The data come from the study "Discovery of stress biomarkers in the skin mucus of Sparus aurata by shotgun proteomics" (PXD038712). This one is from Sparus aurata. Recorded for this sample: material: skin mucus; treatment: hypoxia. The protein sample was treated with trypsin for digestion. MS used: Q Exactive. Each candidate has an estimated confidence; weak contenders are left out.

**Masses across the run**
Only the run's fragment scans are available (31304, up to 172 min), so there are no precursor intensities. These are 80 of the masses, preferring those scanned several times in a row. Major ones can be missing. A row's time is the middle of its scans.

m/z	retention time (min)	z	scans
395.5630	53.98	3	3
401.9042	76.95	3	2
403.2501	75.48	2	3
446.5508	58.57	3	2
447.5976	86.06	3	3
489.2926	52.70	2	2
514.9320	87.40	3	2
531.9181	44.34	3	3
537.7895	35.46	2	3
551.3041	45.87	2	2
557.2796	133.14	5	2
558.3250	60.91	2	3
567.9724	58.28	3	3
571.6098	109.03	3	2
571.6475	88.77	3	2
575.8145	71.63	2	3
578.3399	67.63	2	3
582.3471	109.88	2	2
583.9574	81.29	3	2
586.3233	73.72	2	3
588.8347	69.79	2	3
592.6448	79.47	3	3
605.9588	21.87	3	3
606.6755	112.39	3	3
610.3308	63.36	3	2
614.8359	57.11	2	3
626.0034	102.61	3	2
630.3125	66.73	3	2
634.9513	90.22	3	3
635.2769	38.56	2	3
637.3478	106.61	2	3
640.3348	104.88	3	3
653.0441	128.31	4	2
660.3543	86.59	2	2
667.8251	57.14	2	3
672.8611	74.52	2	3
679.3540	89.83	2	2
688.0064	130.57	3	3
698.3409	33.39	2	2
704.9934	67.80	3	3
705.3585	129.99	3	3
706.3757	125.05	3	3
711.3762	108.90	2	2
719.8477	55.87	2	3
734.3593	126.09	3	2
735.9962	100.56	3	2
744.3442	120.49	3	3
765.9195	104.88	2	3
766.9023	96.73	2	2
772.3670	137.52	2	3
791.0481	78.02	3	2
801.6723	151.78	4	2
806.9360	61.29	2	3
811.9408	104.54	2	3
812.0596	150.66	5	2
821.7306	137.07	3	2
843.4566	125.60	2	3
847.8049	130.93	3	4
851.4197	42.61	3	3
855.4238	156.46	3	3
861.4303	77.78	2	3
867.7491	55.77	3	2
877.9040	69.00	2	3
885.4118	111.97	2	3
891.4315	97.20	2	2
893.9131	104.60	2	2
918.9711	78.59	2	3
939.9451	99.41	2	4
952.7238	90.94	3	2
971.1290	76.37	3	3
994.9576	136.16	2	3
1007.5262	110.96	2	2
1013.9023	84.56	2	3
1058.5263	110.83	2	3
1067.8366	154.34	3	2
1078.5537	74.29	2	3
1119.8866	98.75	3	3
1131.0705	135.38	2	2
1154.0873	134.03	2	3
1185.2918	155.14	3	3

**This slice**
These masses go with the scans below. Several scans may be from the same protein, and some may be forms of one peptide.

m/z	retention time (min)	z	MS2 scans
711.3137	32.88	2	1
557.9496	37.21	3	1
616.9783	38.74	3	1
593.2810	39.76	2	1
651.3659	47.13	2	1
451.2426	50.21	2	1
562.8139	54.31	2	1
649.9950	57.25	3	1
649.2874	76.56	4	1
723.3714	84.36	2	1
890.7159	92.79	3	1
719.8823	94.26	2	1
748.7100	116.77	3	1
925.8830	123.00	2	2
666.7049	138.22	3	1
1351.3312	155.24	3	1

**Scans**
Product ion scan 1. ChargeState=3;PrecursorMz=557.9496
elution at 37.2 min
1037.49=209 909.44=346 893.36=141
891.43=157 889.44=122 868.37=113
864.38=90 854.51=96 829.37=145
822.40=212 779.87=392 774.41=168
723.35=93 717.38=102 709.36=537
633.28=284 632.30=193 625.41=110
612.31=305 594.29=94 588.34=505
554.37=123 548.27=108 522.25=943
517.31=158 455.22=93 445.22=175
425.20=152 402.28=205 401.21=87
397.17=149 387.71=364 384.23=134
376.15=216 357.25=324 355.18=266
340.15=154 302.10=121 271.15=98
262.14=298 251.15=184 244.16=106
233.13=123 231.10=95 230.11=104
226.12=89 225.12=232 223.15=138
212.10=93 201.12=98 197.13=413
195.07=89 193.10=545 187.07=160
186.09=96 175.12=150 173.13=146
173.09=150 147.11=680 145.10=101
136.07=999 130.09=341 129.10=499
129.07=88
Assigned peaks: [(147.11, "y_1 +K"), (262.14, "y_2 +D"), (425.20, "y_3 +Y"), (522.25, "y_4 +P"), (779.87, "y_13 2+"), (384.23, "b_3 +INR"), (822.40, "b_7"), (909.44, "b_8 +S"), (455.22, "b_8 2+"), (129.10, "y_1-H2O"), (130.09, "y_1-NH3"), (632.30, "y_5-H2O"), (633.28, "y_5-NH3"), (891.43, "b_8-H2O"), (376.15, "int(PYD)"), (136.07, "immonium Y")]
Call: INRPPEDSIQPYDK [very high, 99%]

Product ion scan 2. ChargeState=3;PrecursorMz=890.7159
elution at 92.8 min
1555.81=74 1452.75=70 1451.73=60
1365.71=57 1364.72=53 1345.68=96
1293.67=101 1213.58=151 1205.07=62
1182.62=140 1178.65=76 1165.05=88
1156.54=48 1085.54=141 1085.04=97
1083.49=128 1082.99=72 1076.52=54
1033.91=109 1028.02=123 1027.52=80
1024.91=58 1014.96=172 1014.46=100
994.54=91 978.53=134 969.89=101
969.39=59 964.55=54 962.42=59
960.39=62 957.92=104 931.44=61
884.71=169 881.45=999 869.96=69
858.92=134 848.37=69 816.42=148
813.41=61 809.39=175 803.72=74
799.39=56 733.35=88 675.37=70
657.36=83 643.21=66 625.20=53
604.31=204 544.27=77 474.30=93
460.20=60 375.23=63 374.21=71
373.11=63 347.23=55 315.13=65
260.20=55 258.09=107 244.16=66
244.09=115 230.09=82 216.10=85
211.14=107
Assigned peaks: [(260.20, "y_2 +LK"), (347.23, "y_3 +S"), (604.31, "y_5 +PC[Carbamidomethyl]"), (733.35, "y_6 +E"), (848.37, "y_7 +D"), (962.42, "y_8 +N"), (957.92, "y_15 2+"), (1014.46, "y_16 2+ +I"), (1082.99, "y_17 2+ +H"), (643.21, "b_5"), (969.39, "b_15 2+"), (1033.91, "b_16 2+ +E"), (625.20, "b_5-H2O"), (960.39, "b_15-H2O 2+"), (1024.91, "b_16-H2O 2+"), (884.71, "p-H2O 3+"), (969.89, "b_15 2+ isotope"), (1014.96, "y_16 2+ isotope"), (1083.49, "y_17 2+ isotope")]
Call: EDC[Carbamidomethyl]THINFRGEYWNDEPC[Carbamidomethyl]SLK [high, 90%]

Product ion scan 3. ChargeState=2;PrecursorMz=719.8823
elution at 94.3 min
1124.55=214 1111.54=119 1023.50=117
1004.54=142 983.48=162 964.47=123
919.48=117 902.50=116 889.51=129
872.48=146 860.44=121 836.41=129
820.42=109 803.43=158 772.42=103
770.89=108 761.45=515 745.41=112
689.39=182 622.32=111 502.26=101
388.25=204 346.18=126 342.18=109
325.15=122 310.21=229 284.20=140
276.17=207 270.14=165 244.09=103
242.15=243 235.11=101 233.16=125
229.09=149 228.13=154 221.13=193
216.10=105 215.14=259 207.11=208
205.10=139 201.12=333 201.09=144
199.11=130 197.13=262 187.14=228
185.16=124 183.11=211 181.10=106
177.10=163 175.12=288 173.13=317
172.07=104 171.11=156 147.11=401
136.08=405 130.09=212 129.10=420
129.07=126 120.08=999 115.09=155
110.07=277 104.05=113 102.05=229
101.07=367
Assigned peaks: [(147.11, "y_1 +K"), (388.25, "y_4 +GAI"), (761.45, "y_7 +PYI"), (889.51, "y_8 +Q"), (1004.54, "y_9 +D"), (201.12, "b_2 +IS"), (129.10, "y_1-H2O"), (130.09, "y_1-NH3"), (872.48, "y_8-NH3"), (183.11, "b_2-H2O"), (270.14, "b_3-H2O"), (173.13, "a_2"), (242.15, "int(IGA)"), (502.26, "int(QPYI)"), (101.07, "immonium Q"), (120.08, "immonium F"), (136.08, "immonium Y")]
Call: ISSFDQPYIGAIK [very high, 99%]

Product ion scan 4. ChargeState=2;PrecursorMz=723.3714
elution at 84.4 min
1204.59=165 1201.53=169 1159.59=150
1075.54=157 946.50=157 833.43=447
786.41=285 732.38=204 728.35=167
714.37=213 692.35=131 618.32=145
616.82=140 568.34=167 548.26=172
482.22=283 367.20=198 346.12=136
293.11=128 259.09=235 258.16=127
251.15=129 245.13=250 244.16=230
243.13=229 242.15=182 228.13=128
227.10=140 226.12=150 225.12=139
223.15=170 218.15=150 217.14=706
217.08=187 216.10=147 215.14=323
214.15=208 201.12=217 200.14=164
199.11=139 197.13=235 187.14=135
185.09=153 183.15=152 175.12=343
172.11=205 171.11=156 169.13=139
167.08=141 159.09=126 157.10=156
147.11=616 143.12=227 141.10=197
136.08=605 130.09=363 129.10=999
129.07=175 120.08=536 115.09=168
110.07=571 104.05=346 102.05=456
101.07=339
Assigned peaks: [(175.12, "y_1 +R"), (548.26, "y_4 +NQM"), (732.38, "y_6 +AI"), (833.43, "y_7 +T"), (946.50, "y_8 +I"), (1075.54, "y_9 +E"), (1204.59, "y_10 +E"), (242.15, "b_2 +QL"), (714.37, "b_6"), (225.12, "b_2-NH3"), (482.22, "b_4-H2O"), (101.07, "a_1"), (214.15, "a_2"), (102.05, "immonium E"), (104.05, "immonium M")]
Call: QLEEITAINQMR [very high, 99%]

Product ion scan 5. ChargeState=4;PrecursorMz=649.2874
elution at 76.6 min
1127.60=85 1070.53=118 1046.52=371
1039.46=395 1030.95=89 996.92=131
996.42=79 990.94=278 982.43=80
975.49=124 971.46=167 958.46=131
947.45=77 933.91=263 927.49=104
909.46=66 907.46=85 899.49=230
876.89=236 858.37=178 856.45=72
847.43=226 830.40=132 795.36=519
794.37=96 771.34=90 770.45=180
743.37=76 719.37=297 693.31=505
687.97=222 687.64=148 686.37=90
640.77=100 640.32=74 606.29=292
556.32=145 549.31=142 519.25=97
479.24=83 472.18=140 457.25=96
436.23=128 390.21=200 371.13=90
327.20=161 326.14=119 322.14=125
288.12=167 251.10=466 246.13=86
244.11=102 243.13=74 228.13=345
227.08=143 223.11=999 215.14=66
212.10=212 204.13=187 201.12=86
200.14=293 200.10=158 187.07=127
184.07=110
Assigned peaks: [(436.23, "y_3 +NFR"), (549.31, "y_4 +I"), (686.37, "y_5 +H"), (947.45, "y_7 +C[Carbamidomethyl]T"), (795.36, "y_13 2+"), (876.89, "y_14 2+ +Y"), (933.91, "y_15 2+ +N"), (990.94, "y_16 2+ +N"), (1039.46, "y_17 2+ +P"), (693.31, "y_17 3+"), (244.11, "b_2 +WG"), (982.43, "y_16-NH3 2+"), (1030.95, "y_17-NH3 2+"), (326.14, "int(PNN)")]
Call: WGSGEPNNYGGQREDC[Carbamidomethyl]THINFR [high, 90%]
Probable co-eluting peptide: SYAQQLSEWGK/2 at m/z 648.81, with y_2 204.13, b_2 251.10, b_3 322.14, y_3 390.21, y_4 519.25, y_5 606.29, y_6 719.37, y_7 847.43, y_8 975.49, y_9 1046.52

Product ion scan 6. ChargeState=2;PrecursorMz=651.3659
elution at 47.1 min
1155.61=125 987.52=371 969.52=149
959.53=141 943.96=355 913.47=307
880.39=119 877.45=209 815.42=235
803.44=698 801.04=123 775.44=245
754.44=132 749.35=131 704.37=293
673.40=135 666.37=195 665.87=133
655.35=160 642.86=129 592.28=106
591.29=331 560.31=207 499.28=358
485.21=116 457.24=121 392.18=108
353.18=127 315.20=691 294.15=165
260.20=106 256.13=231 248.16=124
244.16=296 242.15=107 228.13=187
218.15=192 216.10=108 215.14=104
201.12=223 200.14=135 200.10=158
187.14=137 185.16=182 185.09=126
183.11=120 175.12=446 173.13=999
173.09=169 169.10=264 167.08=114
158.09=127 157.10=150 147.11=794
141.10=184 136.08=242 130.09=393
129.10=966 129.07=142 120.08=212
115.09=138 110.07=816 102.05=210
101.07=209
Assigned peaks: [(147.11, "y_1 +K"), (218.15, "y_2 +A"), (315.20, "y_3 +P"), (499.28, "y_5 +PS"), (591.29, "b_5"), (704.37, "b_6 +I"), (803.44, "b_7 +V"), (987.52, "b_9 +PS"), (1155.61, "b_11 +PA"), (129.10, "y_1-H2O"), (130.09, "y_1-NH3"), (200.14, "y_2-H2O"), (201.12, "y_2-NH3"), (969.52, "b_9-H2O"), (775.44, "a_7"), (959.53, "a_9"), (256.13, "int(SPA)"), (353.18, "int(PSPA)"), (136.08, "immonium Y")]
Call: RVYGDIVPSPAK [very high, 99%]

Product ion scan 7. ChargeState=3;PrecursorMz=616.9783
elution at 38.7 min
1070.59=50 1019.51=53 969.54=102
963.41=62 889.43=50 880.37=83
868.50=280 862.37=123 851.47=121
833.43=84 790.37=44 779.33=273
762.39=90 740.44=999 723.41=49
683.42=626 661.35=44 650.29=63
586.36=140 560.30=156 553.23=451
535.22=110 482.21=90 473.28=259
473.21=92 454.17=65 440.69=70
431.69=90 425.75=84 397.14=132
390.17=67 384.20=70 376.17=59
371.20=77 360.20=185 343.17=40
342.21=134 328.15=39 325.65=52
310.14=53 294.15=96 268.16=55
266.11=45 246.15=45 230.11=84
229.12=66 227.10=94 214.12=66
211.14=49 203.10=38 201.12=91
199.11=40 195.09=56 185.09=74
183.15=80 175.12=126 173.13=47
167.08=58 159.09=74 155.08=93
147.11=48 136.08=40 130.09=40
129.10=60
Assigned peaks: [(175.12, "y_1 +R"), (246.15, "y_2 +A"), (360.20, "y_3 +N"), (473.28, "y_4 +I"), (586.36, "y_5 +L"), (683.42, "y_6 +P"), (342.21, "y_6 2+"), (740.44, "y_7 +G"), (868.50, "y_8 +Q"), (969.54, "y_9 +T"), (1070.59, "y_10 +T"), (294.15, "b_3 +VGH"), (553.23, "b_6 +GSD"), (650.29, "b_7 +P"), (325.65, "b_7 2+"), (779.33, "b_8 +E"), (390.17, "b_8 2+"), (880.37, "b_9 +T"), (440.69, "b_9 2+"), (343.17, "y_3-NH3"), (723.41, "y_7-NH3"), (851.47, "y_8-NH3"), (535.22, "b_6-H2O"), (862.37, "b_9-H2O"), (431.69, "b_9-H2O 2+"), (963.41, "b_10-H2O"), (482.21, "b_10-H2O 2+"), (129.10, "a_2"), (155.08, "int(GP)"), (183.15, "int(PL-CO)"), (185.09, "int(TT-H2O)"), (195.09, "int(GH)"), (199.11, "int(PE-CO)"), (203.10, "int(TT)"), (211.14, "int(PL)"), (227.10, "int(PE)"), (230.11, "int(TQ)"), (268.16, "int(GPL)"), (310.14, "int(PET-H2O)"), (328.15, "int(PET)"), (397.14, "int(HGSD)")]
Call: VGHGSDPETTQGPLINAR [very high, 99%]

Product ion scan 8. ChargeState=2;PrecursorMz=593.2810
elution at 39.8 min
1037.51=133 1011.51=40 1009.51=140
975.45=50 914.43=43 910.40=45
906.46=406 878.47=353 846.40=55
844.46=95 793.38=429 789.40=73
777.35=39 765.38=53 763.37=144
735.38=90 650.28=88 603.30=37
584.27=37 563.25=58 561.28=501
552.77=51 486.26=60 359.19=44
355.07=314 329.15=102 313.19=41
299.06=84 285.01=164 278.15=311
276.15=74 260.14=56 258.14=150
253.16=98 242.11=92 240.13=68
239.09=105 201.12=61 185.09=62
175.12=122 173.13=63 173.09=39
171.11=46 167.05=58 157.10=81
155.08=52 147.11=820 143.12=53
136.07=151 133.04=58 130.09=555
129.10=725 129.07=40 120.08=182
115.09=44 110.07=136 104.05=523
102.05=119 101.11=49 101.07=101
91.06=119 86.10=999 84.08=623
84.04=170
Assigned peaks: [(147.11, "y_1 +K"), (276.15, "y_2 +E"), (329.15, "b_3 +RGD"), (563.25, "b_5 +YA"), (650.28, "b_6 +S"), (763.37, "b_7 +L"), (910.40, "b_8 +M[Oxidation]"), (129.10, "y_1-H2O"), (130.09, "y_1-NH3"), (258.14, "y_2-H2O"), (359.19, "y_3-CH4SO"), (846.40, "b_8-CH4SO"), (975.45, "b_9-CH4SO"), (735.38, "a_7"), (561.28, "p-CH4SO 2+"), (584.27, "p-H2O 2+"), (84.04, "immonium E-H2O"), (84.08, "immonium K-NH3"), (86.10, "immonium L/I"), (101.11, "immonium K"), (102.05, "immonium E"), (104.05, "immonium M"), (136.07, "immonium Y")]
Call: RGDYASLM[Oxidation]EK [very high, 99%]

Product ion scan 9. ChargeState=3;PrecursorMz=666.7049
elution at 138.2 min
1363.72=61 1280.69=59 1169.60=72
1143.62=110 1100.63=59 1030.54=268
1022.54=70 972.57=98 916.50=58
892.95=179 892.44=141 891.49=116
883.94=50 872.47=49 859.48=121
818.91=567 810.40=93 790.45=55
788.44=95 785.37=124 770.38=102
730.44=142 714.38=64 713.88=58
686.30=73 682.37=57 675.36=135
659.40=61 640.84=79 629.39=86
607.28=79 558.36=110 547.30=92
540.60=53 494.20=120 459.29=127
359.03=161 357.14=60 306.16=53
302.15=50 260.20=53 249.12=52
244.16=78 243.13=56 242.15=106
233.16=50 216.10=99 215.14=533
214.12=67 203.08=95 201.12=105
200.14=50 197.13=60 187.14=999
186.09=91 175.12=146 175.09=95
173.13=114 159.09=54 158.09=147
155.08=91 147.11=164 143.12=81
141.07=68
Assigned peaks: [(147.11, "y_1 +K"), (260.20, "y_2 +I"), (459.29, "y_5 +GAA"), (558.36, "y_6 +V"), (629.39, "y_7 +A"), (730.44, "y_8 +T"), (859.48, "y_9 +E"), (972.57, "y_10 +L"), (1100.63, "y_11 +Q"), (215.14, "b_2 +TL"), (686.30, "b_7"), (785.37, "b_8 +V"), (197.13, "b_2-H2O"), (187.14, "a_2")]
Call: TLDGGQNVIQLETAVGAAIK [high, 90%]

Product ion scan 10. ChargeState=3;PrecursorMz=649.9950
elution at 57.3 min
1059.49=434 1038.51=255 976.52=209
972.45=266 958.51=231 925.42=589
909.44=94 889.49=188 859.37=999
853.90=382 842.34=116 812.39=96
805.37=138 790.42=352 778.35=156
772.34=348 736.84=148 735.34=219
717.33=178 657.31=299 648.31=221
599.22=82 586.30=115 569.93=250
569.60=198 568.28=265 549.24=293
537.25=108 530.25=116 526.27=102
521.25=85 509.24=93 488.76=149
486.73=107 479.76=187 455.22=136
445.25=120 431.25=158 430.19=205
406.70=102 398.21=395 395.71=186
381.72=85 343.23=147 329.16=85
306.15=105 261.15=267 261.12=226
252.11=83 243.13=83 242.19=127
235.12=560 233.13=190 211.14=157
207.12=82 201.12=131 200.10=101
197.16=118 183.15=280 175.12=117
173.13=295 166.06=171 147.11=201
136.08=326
Assigned peaks: [(147.11, "y_1 +K"), (261.15, "y_2 +N"), (398.21, "y_3 +H"), (526.27, "y_4 +Q"), (657.31, "y_5 +M"), (329.16, "y_5 2+"), (772.34, "y_6 +D"), (859.37, "y_7 +S"), (430.19, "y_7 2+"), (972.45, "y_8 +L"), (486.73, "y_8 2+"), (1059.49, "y_9 +S"), (530.25, "y_9 2+"), (736.84, "y_14 2+"), (805.37, "y_15 2+ +H"), (537.25, "y_15 3+"), (853.90, "y_16 2+ +P"), (569.60, "y_16 3+"), (242.19, "b_2 +KL"), (790.42, "b_8"), (395.71, "b_8 2+"), (889.49, "b_9 +V"), (445.25, "b_9 2+"), (976.52, "b_10 +S"), (488.76, "b_10 2+"), (509.24, "y_4-NH3"), (842.34, "y_7-NH3"), (521.25, "y_9-H2O 2+"), (958.51, "b_10-H2O"), (479.76, "b_10-H2O 2+"), (173.13, "int(SL-CO)"), (183.15, "int(LP-CO)"), (201.12, "int(SL)"), (207.12, "int(PH-CO)"), (211.14, "int(LP)"), (235.12, "int(PH)"), (252.11, "int(HN)"), (306.15, "int(PHA)"), (549.24, "int(PHAGGE)"), (569.93, "y_16 3+ isotope")]
Call: KLPHAGGEVSLSDMQHNK [very high, 99%]

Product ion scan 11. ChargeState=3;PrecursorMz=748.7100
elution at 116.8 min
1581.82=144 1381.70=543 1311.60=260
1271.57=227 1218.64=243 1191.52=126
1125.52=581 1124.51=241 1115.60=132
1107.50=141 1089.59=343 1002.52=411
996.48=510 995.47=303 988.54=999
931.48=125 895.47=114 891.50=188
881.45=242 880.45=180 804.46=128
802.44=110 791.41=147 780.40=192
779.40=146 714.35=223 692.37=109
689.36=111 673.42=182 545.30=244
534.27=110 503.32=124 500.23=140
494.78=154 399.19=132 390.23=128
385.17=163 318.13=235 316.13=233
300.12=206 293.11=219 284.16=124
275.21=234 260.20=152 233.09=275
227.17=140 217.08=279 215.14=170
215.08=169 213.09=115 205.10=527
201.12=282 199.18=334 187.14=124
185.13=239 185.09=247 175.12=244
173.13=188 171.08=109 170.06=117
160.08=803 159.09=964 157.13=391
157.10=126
Assigned peaks: [(275.21, "y_2 +KK"), (390.23, "y_3 +D"), (503.32, "y_4 +L"), (673.42, "y_6 +GL"), (804.46, "y_7 +M"), (891.50, "y_8 +S"), (988.54, "y_9 +P"), (494.78, "y_9 2+"), (1089.59, "y_10 +T"), (545.30, "y_10 2+"), (1218.64, "y_11 +E"), (1381.70, "y_12 +Y"), (1581.82, "y_14 +SI"), (791.41, "y_14 2+"), (233.09, "b_2 +MT"), (215.08, "b_2-H2O"), (316.13, "b_3-H2O"), (205.10, "a_2"), (300.12, "int(TTD-H2O)"), (318.13, "int(TTD)")]
Call: MTTDTLSIYETPSMGLLDKK [very high, 99%]

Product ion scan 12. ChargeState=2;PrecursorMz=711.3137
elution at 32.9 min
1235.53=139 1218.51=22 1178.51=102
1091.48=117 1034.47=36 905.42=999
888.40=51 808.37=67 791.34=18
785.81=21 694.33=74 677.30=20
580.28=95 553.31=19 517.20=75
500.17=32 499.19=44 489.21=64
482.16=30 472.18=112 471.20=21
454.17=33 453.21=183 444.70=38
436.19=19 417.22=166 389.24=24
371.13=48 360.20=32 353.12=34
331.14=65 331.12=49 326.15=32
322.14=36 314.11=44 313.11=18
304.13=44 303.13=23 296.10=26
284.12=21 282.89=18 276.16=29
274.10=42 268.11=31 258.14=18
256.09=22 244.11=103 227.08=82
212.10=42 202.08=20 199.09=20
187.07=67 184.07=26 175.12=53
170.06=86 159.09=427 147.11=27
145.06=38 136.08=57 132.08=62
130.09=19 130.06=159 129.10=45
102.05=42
Assigned peaks: [(175.12, "y_1 +R"), (360.20, "y_3 +GQ"), (417.22, "y_4 +G"), (580.28, "y_5 +Y"), (694.33, "y_6 +N"), (808.37, "y_7 +N"), (905.42, "y_8 +P"), (453.21, "y_8 2+"), (1034.47, "y_9 +E"), (1091.48, "y_10 +G"), (1178.51, "y_11 +S"), (1235.53, "y_12 +G"), (244.11, "b_2 +WG"), (331.14, "b_3 +S"), (517.20, "b_5 +GE"), (677.30, "y_6-NH3"), (791.34, "y_7-NH3"), (888.40, "y_8-NH3"), (444.70, "y_8-NH3 2+"), (1218.51, "y_12-NH3"), (499.19, "b_5-H2O"), (489.21, "a_5"), (145.06, "int(GS)"), (184.07, "int(GSG-H2O)"), (187.07, "int(GE)"), (202.08, "int(GSG)"), (212.10, "int(PN)"), (256.09, "int(SGE-H2O)"), (274.10, "int(SGE)"), (284.12, "int(GEP)"), (326.15, "int(PNN)"), (331.12, "int(GSGE)"), (102.05, "immonium E"), (136.08, "immonium Y"), (159.09, "immonium W")]
Call: WGSGEPNNYGGQR [very high, 99%]

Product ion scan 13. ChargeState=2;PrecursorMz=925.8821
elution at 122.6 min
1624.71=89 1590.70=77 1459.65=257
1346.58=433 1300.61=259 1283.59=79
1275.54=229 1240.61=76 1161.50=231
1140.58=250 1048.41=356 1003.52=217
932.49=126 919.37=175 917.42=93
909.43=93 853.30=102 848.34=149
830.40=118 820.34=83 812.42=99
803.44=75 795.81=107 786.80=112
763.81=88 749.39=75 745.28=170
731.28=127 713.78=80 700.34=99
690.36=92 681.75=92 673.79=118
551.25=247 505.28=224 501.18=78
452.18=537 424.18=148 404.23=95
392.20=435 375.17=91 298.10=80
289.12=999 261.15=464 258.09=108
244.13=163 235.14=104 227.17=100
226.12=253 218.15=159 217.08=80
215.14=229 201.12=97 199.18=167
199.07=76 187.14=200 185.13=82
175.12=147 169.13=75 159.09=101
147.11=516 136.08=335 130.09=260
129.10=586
Assigned peaks: none
Call: unidentified

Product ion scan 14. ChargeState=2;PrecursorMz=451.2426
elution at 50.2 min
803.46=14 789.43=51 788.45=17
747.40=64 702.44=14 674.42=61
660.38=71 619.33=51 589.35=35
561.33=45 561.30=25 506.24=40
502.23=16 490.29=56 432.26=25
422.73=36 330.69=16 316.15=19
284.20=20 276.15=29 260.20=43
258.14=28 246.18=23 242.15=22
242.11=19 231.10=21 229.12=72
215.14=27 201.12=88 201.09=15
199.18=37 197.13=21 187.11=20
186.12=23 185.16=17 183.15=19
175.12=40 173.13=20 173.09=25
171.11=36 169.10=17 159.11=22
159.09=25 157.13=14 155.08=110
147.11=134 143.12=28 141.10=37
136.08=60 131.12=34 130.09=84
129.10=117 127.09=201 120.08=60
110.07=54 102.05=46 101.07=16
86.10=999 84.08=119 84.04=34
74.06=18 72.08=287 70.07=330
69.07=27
Assigned peaks: [(147.11, "y_1 +K"), (246.18, "y_2 +V"), (432.26, "y_3 +W"), (561.30, "y_4 +E"), (747.40, "y_6 +SV"), (422.73, "y_7 2+ +P"), (155.08, "b_2 +GP"), (242.11, "b_3 +S"), (129.10, "y_1-H2O"), (130.09, "y_1-NH3"), (127.09, "a_2"), (316.15, "int(SVE)"), (502.23, "int(SVEW)"), (70.07, "immonium P"), (72.08, "immonium V"), (84.04, "immonium E-H2O"), (84.08, "immonium K-NH3"), (102.05, "immonium E"), (159.09, "immonium W")]
Call: GPSVEWVK [very high, 99%]

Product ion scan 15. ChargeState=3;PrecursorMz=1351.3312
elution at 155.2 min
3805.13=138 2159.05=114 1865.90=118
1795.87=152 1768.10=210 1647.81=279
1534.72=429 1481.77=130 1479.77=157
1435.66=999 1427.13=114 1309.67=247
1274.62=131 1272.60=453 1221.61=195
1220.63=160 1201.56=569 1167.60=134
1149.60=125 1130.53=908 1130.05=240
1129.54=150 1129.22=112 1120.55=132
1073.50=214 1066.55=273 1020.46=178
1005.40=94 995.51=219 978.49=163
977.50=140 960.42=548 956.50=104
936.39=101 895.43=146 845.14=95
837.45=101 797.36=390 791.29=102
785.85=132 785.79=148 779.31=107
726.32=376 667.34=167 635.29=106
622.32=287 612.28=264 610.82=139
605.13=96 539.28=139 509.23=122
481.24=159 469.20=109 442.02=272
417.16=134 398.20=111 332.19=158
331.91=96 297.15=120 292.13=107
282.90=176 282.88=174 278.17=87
Assigned peaks: [(481.24, "y_4"), (612.28, "y_5 +M"), (726.32, "y_6 +N"), (797.36, "y_7 +A"), (960.42, "y_8 +Y"), (1073.50, "y_9 +L"), (1130.53, "y_10 +G"), (1201.56, "y_11 +A"), (1272.60, "y_12 +A"), (1435.66, "y_13 +Y"), (1534.72, "y_14 +V"), (1647.81, "y_15 +L"), (1865.90, "y_17 +AF"), (398.20, "b_4"), (995.51, "b_9"), (1066.55, "b_10 +A"), (1167.60, "b_11 +T"), (1309.67, "b_13 +AA"), (1479.77, "b_15 +GL"), (509.23, "b_5-NH3"), (622.32, "b_6-NH3"), (977.50, "b_9-H2O"), (978.49, "b_9-NH3"), (1149.60, "b_11-H2O"), (1220.63, "b_12-H2O"), (1221.61, "b_12-NH3"), (292.13, "int(YQ)"), (297.15, "int(PAQ)"), (332.19, "int(AFL)"), (417.16, "int(SAEE)"), (539.28, "int(PAQLE)"), (667.34, "int(PAQLEQ)")]
Call: QTPAQLEQVATAAGLSAEEYQAFLVYAAGLYANMGNYK [very high, 99%]

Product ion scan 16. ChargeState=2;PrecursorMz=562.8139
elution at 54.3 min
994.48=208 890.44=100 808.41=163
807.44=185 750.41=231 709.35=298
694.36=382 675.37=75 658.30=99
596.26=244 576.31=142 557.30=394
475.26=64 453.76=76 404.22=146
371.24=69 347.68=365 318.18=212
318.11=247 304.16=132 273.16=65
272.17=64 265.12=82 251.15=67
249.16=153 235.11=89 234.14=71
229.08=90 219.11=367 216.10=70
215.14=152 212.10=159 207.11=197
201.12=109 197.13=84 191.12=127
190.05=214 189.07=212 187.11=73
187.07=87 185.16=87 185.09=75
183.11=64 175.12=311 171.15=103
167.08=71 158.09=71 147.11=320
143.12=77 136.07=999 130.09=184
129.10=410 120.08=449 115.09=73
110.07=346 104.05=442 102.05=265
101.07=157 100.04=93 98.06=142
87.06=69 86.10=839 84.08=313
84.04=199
Assigned peaks: [(175.12, "y_1 +R"), (272.17, "y_2 +P"), (371.24, "y_3 +V"), (557.30, "y_5 +GE"), (694.36, "y_6 +H"), (347.68, "y_6 2+"), (807.44, "y_7 +L"), (404.22, "y_7 2+"), (453.76, "y_8 2+ +V"), (219.11, "b_2 +FA"), (318.18, "b_3 +V"), (158.09, "y_1-NH3"), (191.12, "a_2"), (84.04, "immonium E-H2O"), (86.10, "immonium L/I"), (102.05, "immonium E"), (110.07, "immonium H"), (120.08, "immonium F")]
Call: FAVLHGEVPR [very high, 99%]
Probable co-eluting peptide: MGEVLYEER/2 at m/z 563.26, with b_2 189.07, y_2 304.16, b_3 318.11, y_4 596.26, y_5 709.35, y_6 808.41, y_8 994.48

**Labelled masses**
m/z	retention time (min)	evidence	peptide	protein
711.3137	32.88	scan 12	WGSGEPNNYGGQR	Galactose-specific lectin nattectin-like (A0A671YZV5)
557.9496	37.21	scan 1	INRPPEDSIQPYDK	a variant or close relative of UGP2
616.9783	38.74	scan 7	VGHGSDPETTQGPLINAR	ALDH5A1
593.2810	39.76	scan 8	RGDYASLM[Oxidation]EK	DPP3
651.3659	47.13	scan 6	RVYGDIVPSPAK	ALDH5A1
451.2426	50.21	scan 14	GPSVEWVK	UGP2
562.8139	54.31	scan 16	FAVLHGEVPR	EIF3B
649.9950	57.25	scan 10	KLPHAGGEVSLSDMQHNK	Cystatin-B (A0A671WCN9)
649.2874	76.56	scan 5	WGSGEPNNYGGQREDC[Carbamidomethyl]THINFR	Galactose-specific lectin nattectin-like (A0A671YZV5)
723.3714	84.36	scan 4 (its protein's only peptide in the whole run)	QLEEITAINQMR	ARAP1 (rests on one peptide)
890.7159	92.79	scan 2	EDC[Carbamidomethyl]THINFRGEYWNDEPC[Carbamidomethyl]SLK	Galactose-specific lectin nattectin-like (A0A671YZV5)
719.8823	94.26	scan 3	ISSFDQPYIGAIK	Guanine nucleotide-binding protein subunit alpha (A0A671VHW3)
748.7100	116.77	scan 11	MTTDTLSIYETPSMGLLDKK	EIF3B
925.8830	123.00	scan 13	no label	-
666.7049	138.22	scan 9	TLDGGQNVIQLETAVGAAIK	UGP2
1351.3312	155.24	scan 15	QTPAQLEQVATAAGLSAEEYQAFLVYAAGLYANMGNYK	DPP3

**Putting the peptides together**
- Scans 1, 9 and 14: 3 peptides of UTP--glucose-1-phosphate uridylyltransferase (UGP2, A0A671TX71) or of its close relatives.
- Scans 2, 5 and 12: 3 peptides of Galactose-specific lectin nattectin-like (LOC115585363, A0A671YZV5). These scans cover residues 134-167 of its 176 residues.
- Scans 6 and 7: 2 peptides of Succinate-semialdehyde dehydrogenase (ALDH5A1, A0A671WHH4). These scans cover residues 183-194 and 380-397 of its 545 residues.
- Scans 8 and 15: 2 peptides of Dipeptidyl peptidase 3 (DPP3, A0A671VIP8). These scans cover residues 70-107 and 247-256 of its 728 residues.
- Scans 11 and 16: 2 peptides of Eukaryotic translation initiation factor 3 subunit B (EIF3B, A0A671UYD8). These scans cover residues 296-315 and 432-441 of its 668 residues.